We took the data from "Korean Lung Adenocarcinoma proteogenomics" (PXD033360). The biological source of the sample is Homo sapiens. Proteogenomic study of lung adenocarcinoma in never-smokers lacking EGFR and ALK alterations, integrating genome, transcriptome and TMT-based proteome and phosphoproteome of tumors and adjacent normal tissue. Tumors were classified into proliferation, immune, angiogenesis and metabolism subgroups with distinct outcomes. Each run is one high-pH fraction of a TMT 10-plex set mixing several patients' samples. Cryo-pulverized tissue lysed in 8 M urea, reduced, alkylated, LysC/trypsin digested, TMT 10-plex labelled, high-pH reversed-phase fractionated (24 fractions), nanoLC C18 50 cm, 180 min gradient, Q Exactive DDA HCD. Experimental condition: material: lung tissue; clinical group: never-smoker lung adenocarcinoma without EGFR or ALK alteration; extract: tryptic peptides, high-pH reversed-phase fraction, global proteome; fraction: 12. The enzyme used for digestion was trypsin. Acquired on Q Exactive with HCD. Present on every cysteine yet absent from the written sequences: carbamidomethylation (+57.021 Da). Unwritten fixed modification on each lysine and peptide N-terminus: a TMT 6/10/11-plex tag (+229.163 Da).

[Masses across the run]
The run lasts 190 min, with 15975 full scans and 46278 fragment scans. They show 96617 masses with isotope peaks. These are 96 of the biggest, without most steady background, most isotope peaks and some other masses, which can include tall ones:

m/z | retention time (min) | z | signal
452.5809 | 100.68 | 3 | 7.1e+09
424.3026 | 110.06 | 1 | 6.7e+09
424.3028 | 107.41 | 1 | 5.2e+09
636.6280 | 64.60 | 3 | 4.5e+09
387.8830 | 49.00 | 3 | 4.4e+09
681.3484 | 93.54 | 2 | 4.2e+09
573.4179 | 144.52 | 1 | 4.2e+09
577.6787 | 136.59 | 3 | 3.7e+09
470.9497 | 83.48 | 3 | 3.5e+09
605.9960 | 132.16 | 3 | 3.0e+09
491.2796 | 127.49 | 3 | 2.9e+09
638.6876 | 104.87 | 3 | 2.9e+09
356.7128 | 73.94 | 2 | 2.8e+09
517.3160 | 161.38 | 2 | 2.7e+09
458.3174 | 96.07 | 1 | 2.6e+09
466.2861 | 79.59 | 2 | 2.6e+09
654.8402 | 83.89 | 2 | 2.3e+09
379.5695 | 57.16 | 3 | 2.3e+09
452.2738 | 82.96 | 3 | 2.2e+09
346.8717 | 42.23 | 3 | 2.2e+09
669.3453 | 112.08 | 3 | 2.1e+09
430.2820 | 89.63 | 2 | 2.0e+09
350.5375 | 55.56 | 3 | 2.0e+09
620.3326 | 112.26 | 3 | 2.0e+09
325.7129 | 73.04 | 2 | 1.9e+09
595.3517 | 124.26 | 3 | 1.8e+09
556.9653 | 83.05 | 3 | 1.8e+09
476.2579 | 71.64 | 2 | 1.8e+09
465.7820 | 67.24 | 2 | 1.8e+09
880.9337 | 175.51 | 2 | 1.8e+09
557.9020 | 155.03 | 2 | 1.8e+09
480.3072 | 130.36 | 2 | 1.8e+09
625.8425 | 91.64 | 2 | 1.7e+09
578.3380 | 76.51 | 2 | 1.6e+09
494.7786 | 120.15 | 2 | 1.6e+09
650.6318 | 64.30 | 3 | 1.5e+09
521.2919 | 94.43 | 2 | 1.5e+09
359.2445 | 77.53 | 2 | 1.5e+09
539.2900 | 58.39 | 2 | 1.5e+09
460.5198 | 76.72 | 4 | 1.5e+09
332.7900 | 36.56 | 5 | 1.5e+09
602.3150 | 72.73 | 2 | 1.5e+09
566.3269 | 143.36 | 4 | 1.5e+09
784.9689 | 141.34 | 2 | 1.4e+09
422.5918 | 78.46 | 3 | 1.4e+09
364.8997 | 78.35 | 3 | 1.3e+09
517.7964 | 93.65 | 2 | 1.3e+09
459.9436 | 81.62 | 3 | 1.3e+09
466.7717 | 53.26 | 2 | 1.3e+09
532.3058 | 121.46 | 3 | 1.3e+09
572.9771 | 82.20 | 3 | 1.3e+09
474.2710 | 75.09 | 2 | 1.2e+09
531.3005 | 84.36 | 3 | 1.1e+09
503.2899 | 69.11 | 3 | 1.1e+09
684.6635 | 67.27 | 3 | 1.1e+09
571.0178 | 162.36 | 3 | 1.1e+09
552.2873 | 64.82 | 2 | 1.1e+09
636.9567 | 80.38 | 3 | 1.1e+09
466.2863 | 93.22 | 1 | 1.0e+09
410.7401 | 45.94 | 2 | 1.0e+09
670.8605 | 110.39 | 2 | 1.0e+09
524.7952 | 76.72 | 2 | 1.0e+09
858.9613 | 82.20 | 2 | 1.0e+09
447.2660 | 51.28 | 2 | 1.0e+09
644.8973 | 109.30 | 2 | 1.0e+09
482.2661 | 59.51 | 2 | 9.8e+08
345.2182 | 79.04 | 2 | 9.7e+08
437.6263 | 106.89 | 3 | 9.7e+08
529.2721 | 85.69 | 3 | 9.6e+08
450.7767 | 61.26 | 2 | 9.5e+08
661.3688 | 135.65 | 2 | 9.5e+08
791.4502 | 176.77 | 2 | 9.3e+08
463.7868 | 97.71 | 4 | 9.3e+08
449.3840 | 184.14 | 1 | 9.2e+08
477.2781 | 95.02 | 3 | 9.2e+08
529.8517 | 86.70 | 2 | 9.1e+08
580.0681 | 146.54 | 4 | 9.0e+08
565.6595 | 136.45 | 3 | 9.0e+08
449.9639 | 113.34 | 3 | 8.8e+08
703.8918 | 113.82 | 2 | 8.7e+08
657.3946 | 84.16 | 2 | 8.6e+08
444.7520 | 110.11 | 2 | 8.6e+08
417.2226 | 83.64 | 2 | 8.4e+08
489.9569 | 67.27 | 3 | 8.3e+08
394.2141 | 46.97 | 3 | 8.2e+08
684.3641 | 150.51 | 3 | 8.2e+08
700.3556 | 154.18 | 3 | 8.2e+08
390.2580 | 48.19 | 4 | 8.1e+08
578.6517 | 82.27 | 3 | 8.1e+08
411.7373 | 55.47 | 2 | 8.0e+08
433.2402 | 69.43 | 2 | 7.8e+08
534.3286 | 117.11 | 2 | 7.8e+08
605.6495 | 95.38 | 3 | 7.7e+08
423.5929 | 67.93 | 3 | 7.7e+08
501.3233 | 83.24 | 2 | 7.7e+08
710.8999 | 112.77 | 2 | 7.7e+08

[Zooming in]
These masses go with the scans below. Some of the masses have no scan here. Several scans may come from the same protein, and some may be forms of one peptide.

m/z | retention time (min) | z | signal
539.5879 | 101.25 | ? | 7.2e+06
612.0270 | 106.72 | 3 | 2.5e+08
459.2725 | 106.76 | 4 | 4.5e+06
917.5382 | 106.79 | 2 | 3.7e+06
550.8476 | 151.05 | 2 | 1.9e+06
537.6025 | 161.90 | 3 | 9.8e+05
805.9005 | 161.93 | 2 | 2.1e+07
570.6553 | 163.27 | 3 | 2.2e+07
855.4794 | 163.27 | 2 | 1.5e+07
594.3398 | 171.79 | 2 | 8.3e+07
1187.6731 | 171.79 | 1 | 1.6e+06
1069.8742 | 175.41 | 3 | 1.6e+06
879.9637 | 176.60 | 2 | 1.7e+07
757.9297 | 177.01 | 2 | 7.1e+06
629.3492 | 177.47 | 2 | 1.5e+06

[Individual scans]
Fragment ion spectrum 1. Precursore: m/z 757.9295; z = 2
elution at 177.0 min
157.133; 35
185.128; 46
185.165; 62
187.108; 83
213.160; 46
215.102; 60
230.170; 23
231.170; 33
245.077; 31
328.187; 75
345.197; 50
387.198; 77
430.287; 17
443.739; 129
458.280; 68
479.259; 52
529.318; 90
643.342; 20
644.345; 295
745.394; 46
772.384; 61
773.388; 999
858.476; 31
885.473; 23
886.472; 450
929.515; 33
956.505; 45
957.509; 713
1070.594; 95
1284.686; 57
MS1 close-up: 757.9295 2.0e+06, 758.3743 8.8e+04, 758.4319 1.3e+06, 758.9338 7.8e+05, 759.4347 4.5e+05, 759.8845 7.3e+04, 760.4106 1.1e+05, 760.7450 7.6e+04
Fragment annotation: 231.170: y2 +VI | 345.197: b1 +D | 458.280: b2 +L | 529.318: b3 +A | 644.345: b4 +D | 773.388: b5 +E | 886.472: b6 +L | 957.509: b7 +A | 1070.594: b8 +L | 1284.686: b10 +VD | 213.160: y2-H2O | 328.187: y3-H2O | 430.287: a2 | 745.394: a5 | 858.476: a6 | 929.515: a7 | 157.133: LA-CO internal | 185.128: LA internal | 187.108: VD-CO internal | 215.102: VD internal | 245.077: DE internal | 230.170: cleaved tag
Rank 1: DLADELALVDVI
ID confidence: high

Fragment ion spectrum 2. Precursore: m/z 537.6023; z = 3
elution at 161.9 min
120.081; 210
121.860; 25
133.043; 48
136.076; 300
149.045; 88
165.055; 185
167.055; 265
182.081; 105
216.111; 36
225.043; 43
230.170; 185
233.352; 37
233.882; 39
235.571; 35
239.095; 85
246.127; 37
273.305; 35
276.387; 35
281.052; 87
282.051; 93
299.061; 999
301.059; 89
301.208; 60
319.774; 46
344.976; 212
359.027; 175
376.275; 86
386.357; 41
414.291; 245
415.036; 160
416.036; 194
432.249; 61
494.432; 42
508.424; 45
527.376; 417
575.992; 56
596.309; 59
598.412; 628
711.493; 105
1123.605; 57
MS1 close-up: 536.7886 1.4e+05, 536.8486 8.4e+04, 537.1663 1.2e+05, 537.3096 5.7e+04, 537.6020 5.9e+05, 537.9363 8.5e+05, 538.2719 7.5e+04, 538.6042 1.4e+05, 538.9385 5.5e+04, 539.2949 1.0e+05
Fragment annotation: 182.081: y1 +Y | 301.208: b1 +A | 414.291: b2 +L | 527.376: b3 +L | 598.412: b4 +A | 711.493: b5 +I | 133.043: imm C(cam) | 136.076: imm Y | 230.170: cleaved tag
Rank 1: ALLAICAGDAEDY
ID confidence: high

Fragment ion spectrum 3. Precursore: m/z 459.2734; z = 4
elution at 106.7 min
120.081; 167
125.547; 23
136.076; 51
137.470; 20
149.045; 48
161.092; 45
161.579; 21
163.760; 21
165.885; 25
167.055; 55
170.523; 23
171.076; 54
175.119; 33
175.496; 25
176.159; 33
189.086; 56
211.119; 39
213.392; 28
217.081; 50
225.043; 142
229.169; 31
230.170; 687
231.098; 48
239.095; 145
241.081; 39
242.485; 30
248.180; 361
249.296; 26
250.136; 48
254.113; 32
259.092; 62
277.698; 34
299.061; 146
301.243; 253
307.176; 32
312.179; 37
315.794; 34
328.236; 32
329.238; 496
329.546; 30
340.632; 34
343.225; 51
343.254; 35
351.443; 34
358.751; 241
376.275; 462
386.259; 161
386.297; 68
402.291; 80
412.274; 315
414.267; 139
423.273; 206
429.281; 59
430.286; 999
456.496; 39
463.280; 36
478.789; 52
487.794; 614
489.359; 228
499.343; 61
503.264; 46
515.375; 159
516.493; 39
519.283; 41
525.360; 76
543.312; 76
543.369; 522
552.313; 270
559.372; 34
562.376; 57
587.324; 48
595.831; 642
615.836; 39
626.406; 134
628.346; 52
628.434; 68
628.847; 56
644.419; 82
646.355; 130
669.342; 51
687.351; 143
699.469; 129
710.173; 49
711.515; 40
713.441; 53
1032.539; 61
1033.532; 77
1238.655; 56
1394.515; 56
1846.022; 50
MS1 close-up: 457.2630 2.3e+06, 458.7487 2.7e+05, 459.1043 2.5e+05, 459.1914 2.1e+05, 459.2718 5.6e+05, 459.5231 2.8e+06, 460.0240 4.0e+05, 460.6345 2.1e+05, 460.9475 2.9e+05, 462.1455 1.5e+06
Fragment annotation: 376.275: y1 +K | 489.359: y2 +L | 358.751: y4(2+) +AR | 423.273: y5(2+) +E | 487.794: y6(2+) +E | 552.313: y7(2+) +E | 595.831: y8(2+) +S | 646.355: y9(2+) +T | 329.238: b1 +V | 430.286: b2 +T | 543.369: b3 +L | 644.419: b4 +T | 628.434: y3-NH3 | 699.469: y4-NH3 | 414.267: y5-H2O(2+) | 478.789: y6-H2O(2+) | 543.312: y7-H2O(2+) | 587.324: y8-NH3(2+) | 412.274: b2-H2O | 525.360: b3-H2O | 626.406: b4-H2O | 713.441: b5-H2O | 301.243: a1 | 402.291: a2 | 515.375: a3 | 161.092: TS-CO internal | 171.076: TS-H2O internal | 189.086: TS internal | 217.081: SE internal | 231.098: EE-CO internal | 241.081: EE-H2O internal | 259.092: EE internal | 230.170: cleaved tag
Rank 1: VTLTSEEEARLK
ID confidence: high

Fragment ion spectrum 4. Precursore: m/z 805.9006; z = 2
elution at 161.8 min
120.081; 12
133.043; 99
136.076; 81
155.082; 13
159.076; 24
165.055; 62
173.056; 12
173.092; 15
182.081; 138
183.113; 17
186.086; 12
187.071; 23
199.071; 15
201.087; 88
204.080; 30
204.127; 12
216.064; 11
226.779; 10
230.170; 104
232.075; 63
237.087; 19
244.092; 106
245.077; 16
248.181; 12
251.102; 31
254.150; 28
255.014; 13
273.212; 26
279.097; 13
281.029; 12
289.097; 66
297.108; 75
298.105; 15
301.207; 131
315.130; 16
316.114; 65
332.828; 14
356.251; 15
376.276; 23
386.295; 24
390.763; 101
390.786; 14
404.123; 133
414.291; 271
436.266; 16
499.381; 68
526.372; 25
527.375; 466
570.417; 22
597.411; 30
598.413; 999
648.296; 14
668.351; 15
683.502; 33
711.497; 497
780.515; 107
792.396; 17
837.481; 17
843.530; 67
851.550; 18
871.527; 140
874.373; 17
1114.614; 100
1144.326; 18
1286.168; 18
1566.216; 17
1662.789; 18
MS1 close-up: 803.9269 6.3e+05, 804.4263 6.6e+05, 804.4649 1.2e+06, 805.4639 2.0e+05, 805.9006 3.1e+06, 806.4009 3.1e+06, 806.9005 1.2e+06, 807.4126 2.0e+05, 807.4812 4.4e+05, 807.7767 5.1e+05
The same neutral mass as scan 2, at another charge and at about the same time. Recurring here: scan 2's b1, b2, b3, b4, b5 and y1.
Fragment annotation: 182.081: y1 +Y | 297.108: y2 +D | 301.207: b1 +A | 414.291: b2 +L | 527.375: b3 +L | 598.413: b4 +A | 711.497: b5 +I | 871.527: b6 +C | 1114.614: b9 +AGD | 279.097: y2-H2O | 273.212: a1 | 386.295: a2 | 499.381: a3 | 570.417: a4 | 683.502: a5 | 843.530: a6 | 159.076: DA-CO internal | 173.056: GD internal | 173.092: AE-CO internal | 187.071: DA internal | 201.087: AE internal | 204.080: CA-CO internal | 232.075: CA internal | 244.092: AGD internal | 245.077: ED internal | 289.097: CAG internal | 298.105: DAE-H2O internal | 315.130: AGDA internal | 316.114: DAE internal | 404.123: CAGD internal | 133.043: imm C(cam) | 136.076: imm Y | 230.170: cleaved tag
Rank 1: ALLAICAGDAEDY
ID confidence: high

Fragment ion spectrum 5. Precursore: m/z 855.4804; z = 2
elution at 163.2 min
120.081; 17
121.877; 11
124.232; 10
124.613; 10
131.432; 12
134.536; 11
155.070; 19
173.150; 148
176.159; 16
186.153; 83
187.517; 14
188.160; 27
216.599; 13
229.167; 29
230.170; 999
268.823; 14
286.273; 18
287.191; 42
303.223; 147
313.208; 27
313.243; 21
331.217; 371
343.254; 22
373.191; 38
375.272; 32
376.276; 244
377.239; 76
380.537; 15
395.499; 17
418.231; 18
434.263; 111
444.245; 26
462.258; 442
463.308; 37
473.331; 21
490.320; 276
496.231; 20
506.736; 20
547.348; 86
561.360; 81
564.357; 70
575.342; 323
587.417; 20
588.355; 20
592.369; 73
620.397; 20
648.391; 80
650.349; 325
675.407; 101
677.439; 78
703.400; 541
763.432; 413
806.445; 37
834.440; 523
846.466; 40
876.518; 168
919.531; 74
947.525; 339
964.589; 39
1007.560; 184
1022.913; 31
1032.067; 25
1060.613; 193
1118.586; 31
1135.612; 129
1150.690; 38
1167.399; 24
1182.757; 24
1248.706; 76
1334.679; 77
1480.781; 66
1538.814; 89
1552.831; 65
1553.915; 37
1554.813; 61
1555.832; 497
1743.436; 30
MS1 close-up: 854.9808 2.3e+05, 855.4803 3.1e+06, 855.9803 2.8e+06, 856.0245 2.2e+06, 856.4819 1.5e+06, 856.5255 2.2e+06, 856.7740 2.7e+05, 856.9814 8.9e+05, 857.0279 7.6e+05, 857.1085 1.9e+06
Fragment annotation: 376.276: y1 +K | 490.320: y2 +N | 650.349: y3 +C | 763.432: y4 +L | 876.518: y5 +I | 1007.560: y6 +M | 1135.612: y7 +Q | 1248.706: y8 +L | 331.217: b1 +T | 462.258: b2 +M | 575.342: b3 +L | 703.400: b4 +Q | 834.440: b5 +M | 947.525: b6 +I | 1060.613: b7 +L | 1334.679: b9 +CN | 1118.586: y7-NH3 | 444.245: b2-H2O | 303.223: a1 | 434.263: a2 | 547.348: a3 | 675.407: a4 | 806.445: a5 | 919.531: a6 | 846.466: p-H2O(2+) | 373.191: MLQ internal | 230.170: cleaved tag
Rank 1: TMLQMILCNK
ID confidence: high
Probable second peptide in the scan: FLASVSTVLTSK (2+, m/z 856.02): 463.308: y2 | 561.360: b3 | 564.357: y3 | 648.391: b4 | 677.439: y4 | 964.589: y7 | 1150.690: y9

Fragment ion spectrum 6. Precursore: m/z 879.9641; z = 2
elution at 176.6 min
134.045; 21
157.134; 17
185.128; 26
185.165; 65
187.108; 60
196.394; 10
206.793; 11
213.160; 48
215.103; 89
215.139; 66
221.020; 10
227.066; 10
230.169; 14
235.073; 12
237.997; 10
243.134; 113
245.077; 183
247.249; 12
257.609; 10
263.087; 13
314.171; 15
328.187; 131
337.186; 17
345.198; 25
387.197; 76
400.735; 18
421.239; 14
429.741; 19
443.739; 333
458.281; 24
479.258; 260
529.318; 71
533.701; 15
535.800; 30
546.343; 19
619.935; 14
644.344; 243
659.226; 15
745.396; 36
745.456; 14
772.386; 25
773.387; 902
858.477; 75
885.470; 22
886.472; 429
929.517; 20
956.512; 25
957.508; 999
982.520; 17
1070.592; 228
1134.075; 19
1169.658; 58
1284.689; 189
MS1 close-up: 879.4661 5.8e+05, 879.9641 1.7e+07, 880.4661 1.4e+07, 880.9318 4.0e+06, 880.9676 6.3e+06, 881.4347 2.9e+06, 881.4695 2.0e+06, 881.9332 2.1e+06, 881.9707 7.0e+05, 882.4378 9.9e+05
Relative to scan 1, this peptide measures about 244.07 Da heavier. Shared peaks include scan 1's b2, b3, b4, b5, b6, b7, b8 and b10.
Fragment annotation: 134.045: y1 +D | 263.087: y2 +E | 345.198: b1 +D | 458.281: b2 +L | 529.318: b3 +A | 644.344: b4 +D | 773.387: b5 +E | 886.472: b6 +L | 957.508: b7 +A | 1070.592: b8 +L | 1169.658: b9 +V | 1284.689: b10 +D | 245.077: y2-H2O | 745.396: a5 | 858.477: a6 | 929.517: a7 | 157.134: LA-CO internal | 185.128: LA internal | 185.165: LV-CO internal | 187.108: VD-CO internal | 213.160: LV internal | 215.103: VD internal | 215.139: EL-CO internal | 243.134: EL internal | 314.171: ELA internal | 328.187: LVD internal | 230.169: cleaved tag
Rank 1: DLADELALVDVIED
ID confidence: high

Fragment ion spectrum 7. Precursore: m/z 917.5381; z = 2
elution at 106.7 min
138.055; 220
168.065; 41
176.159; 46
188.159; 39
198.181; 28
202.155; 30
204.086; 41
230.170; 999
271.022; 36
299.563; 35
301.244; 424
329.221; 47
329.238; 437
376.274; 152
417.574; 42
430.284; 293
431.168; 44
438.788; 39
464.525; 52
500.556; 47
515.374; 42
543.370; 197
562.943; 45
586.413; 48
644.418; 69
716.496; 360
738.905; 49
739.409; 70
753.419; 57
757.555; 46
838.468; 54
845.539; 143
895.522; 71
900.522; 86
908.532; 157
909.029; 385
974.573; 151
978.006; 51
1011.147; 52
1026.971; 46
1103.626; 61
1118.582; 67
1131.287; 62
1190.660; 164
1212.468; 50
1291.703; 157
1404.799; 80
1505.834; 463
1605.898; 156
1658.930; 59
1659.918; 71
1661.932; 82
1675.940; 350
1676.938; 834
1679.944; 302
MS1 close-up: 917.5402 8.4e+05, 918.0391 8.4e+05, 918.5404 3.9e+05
The same neutral mass as scan 3, at another charge and at about the same time. Shared peaks include that scan's b1, b2, b3, b4 and y1.
Fragment annotation: 376.274: y1 +K | 716.496: y4 +ARL | 845.539: y5 +E | 974.573: y6 +E | 1103.626: y7 +E | 1190.660: y8 +S | 1291.703: y9 +T | 1404.799: y10 +L | 1505.834: y11 +T | 753.419: y11(2+) | 329.238: b1 +V | 430.284: b2 +T | 543.370: b3 +L | 644.418: b4 +T | 1118.582: b8 | 301.244: a1 | 515.374: a3 | 908.532: p-H2O(2+) | 909.029: p-NH3(2+) | 230.170: cleaved tag
Rank 1: VTLTSEEEARLK
ID confidence: high

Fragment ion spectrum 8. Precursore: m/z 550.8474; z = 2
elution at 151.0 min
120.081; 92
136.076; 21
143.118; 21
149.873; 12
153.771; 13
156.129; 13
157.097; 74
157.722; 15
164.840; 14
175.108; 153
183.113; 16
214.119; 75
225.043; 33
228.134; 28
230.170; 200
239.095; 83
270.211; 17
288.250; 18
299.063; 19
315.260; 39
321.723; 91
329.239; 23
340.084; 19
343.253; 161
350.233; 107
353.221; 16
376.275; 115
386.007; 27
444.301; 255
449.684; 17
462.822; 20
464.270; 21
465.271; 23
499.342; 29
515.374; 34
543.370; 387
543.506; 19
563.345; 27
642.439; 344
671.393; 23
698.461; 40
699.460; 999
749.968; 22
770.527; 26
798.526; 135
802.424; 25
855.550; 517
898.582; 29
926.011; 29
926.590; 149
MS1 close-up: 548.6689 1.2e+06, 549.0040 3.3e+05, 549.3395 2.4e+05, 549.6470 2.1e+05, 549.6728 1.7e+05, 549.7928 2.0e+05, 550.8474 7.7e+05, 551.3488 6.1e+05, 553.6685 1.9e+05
Fragment annotation: 175.108: y2 +VG | 343.253: b1 +I | 444.301: b2 +T | 543.370: b3 +V | 642.439: b4 +V | 699.460: b5 +G | 798.526: b6 +V | 855.550: b7 +G | 926.590: b8 +A | 157.097: y2-H2O | 228.134: y3-H2O | 315.260: a1 | 515.374: a3 | 214.119: GVG internal | 230.170: cleaved tag
Rank 1: ITVVGVGAVG
ID confidence: high

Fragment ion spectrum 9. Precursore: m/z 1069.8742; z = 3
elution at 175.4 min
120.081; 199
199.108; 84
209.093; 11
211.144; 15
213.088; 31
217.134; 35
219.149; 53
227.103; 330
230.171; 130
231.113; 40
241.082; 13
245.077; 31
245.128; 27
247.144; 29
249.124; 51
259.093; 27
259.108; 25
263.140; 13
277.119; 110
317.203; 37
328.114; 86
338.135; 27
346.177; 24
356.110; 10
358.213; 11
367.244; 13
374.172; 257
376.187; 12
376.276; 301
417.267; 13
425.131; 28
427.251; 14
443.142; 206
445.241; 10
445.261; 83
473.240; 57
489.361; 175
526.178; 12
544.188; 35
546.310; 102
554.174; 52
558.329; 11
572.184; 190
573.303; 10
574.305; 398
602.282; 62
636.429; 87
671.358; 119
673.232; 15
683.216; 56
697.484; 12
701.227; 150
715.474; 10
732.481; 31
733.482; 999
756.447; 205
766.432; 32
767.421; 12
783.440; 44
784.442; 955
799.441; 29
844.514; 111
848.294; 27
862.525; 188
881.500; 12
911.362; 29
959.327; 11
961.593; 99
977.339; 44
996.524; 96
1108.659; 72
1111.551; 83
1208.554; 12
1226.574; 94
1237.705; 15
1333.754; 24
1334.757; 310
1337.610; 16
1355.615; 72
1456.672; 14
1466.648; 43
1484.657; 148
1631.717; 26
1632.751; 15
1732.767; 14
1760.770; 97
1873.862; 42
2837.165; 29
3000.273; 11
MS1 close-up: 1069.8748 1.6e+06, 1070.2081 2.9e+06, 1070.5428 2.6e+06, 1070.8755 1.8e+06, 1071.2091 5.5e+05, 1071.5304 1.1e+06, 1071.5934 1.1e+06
Fragment annotation: 376.276: y1 +K | 489.361: y2 +L | 636.429: y3 +F | 733.482: y4 +P | 367.244: y4(2+) | 862.525: y5 +E | 961.593: y6 +V | 1108.659: y7 +F | 1237.705: y8 +E | 1334.757: y9 +P | 317.203: b1 +S | 445.261: b2 +Q | 574.305: b3 +E | 671.358: b4 +P | 784.442: b5 +L | 881.500: b6 +P | 996.524: b7 +D | 1111.551: b8 +D | 1226.574: b9 +D | 1355.615: b10 +E | 1484.657: b11 +E | 1631.717: b12 +F | 1760.770: b13 +E | 1873.862: b14 +L | 715.474: y4-H2O | 844.514: y5-H2O | 427.251: b2-H2O | 766.432: b5-H2O | 767.421: b5-NH3 | 1208.554: b9-H2O | 1337.610: b10-H2O | 1466.648: b11-H2O | 417.267: a2 | 546.310: a3 | 756.447: a5 | 1456.672: a11 | 1732.767: a13 | 199.108: EP-CO internal | 209.093: EP-H2O internal | 211.144: PL internal | 213.088: PD internal | 217.134: PF-CO internal | 219.149: FV-CO internal | 227.103: EP internal | 241.082: EE-H2O internal | 245.077: DE internal | 245.128: PF internal | 247.144: FV internal | 249.124: EF-CO internal | 259.093: EE internal | 259.108: EF-H2O internal | 277.119: EF internal | 328.114: PDD internal | 358.213: PFL internal | 374.172: PEF internal | 376.187: EFV internal | 443.142: PDDD internal | 473.240: PEFV internal | 572.184: PDDDE internal | 602.282: PEFVE internal | 701.227: PDDDEE internal | 120.081: imm F | 230.171: cleaved tag
Rank 1: SQEPLPDDDEEFELPEFVEPFLK
ID confidence: high

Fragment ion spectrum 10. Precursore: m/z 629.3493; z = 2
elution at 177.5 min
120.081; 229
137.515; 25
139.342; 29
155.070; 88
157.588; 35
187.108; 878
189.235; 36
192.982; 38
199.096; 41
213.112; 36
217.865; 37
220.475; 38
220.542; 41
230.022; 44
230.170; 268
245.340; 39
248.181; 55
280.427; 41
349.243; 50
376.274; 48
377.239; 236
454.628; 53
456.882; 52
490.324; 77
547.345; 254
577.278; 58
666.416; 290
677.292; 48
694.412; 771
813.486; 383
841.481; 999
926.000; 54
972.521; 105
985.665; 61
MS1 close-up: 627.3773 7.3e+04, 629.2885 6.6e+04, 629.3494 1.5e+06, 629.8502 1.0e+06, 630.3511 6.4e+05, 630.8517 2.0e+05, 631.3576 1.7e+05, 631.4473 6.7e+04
Fragment annotation: 187.108: y2 +PA | 377.239: b1 +F | 490.324: b2 +L | 547.345: b3 +G | 694.412: b4 +F | 841.481: b5 +F | 972.521: b6 +M | 349.243: a1 | 666.416: a4 | 813.486: a5 | 120.081: imm F | 230.170: cleaved tag
Rank 1: FLGFFMVPA
ID confidence: high

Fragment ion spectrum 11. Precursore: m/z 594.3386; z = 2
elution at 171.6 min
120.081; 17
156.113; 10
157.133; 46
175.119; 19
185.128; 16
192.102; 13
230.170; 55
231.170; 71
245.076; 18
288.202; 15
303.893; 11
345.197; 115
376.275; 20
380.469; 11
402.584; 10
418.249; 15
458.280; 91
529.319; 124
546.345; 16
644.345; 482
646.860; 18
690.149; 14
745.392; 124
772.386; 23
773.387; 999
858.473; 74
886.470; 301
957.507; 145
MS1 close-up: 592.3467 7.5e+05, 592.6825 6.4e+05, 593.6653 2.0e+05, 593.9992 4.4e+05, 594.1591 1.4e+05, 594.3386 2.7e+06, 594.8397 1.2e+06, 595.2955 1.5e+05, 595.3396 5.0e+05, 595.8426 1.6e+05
Against scan 1, this peptide measures about 327.18 Da lighter. Recurring here: that scan's b1, b2, b3, b4, b5, b6 and b7.
Fragment annotation: 231.170: y2 +LV | 345.197: b1 +D | 458.280: b2 +L | 529.319: b3 +A | 644.345: b4 +D | 773.387: b5 +E | 886.470: b6 +L | 957.507: b7 +A | 745.392: a5 | 858.473: a6 | 157.133: LA-CO internal | 185.128: LA internal | 245.076: DE internal | 230.170: cleaved tag
Rank 1: DLADELALV
ID confidence: high

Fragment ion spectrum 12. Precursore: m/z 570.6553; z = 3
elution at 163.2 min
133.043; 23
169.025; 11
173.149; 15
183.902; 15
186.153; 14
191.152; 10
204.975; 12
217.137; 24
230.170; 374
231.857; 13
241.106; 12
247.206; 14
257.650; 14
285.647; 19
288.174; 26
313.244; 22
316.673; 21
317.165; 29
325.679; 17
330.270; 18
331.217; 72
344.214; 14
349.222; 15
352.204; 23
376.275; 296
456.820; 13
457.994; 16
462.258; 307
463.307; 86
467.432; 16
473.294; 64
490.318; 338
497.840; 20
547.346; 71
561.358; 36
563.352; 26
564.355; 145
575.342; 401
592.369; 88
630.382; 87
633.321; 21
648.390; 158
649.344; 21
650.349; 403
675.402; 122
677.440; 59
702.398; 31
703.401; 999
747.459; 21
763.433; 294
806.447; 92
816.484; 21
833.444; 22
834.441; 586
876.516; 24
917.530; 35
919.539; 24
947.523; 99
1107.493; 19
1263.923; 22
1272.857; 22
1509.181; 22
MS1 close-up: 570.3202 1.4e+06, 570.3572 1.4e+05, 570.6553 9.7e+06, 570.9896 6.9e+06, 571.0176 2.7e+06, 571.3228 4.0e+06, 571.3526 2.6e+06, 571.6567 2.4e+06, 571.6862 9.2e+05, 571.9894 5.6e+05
Same neutral mass as scan 5, in a different charge state and at about the same time. The peaks in common include scan 5's b4, b5, b6, y1, y2, y3, y4 and y5.
Fragment annotation: 376.275: y1 +K | 490.318: y2 +N | 650.349: y3 +C | 325.679: y3(2+) | 763.433: y4 +L | 876.516: y5 +I | 331.217: b1 +T | 462.258: b2 +M | 575.342: b3 +L | 703.401: b4 +Q | 834.441: b5 +M | 947.523: b6 +I | 473.294: y2-NH3 | 633.321: y3-NH3 | 317.165: y3-NH3(2+) | 547.346: a3 | 675.402: a4 | 806.447: a5 | 133.043: imm C(cam) | 230.170: cleaved tag
Rank 1: TMLQMILCNK
ID confidence: high

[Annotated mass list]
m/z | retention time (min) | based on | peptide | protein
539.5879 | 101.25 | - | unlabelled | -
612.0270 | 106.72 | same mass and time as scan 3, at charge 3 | VTLTSEEEARLK | LDHA
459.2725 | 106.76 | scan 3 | VTLTSEEEARLK | LDHA
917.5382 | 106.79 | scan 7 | VTLTSEEEARLK | LDHA
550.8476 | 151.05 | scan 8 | ITVVGVGAVG | LDHA
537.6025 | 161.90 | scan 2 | ALLAICAGDAEDY | ANXA10
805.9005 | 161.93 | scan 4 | ALLAICAGDAEDY | ANXA10
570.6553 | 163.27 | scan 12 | TMLQMILCNK | ANXA10
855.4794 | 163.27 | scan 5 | TMLQMILCNK | ANXA10
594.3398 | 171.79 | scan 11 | DLADELALV | LDHA (or a close relative)
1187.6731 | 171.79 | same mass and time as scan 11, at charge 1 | DLADELALV | LDHA (or a close relative)
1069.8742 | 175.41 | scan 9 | SQEPLPDDDEEFELPEFVEPFLK | PRPF8
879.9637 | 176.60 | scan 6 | DLADELALVDVIED | LDHA
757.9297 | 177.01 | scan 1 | DLADELALVDVI | LDHA
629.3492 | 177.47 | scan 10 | FLGFFMVPA | PRPF8

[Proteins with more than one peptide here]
- Scans 1, 3, 6, 7, 8 and 11: 5 peptides of L-lactate dehydrogenase A chain (LDHA, P00338). These scans cover residues 23-32, 43-56 and 306-317 of its 332 residues. 1 of the peptides could also come from a close relative.
- Scans 2, 4, 5 and 12: 2 peptides of Annexin A10 (ANXA10, Q9UJ72). These scans cover residues 193-202 and 312-324 of its 324 residues.
- Scans 9 and 10: 2 peptides of Pre-mRNA-processing-splicing factor 8 (PRPF8, Q6P2Q9). These scans cover residues 367-389 and 2267-2275 of its 2335 residues.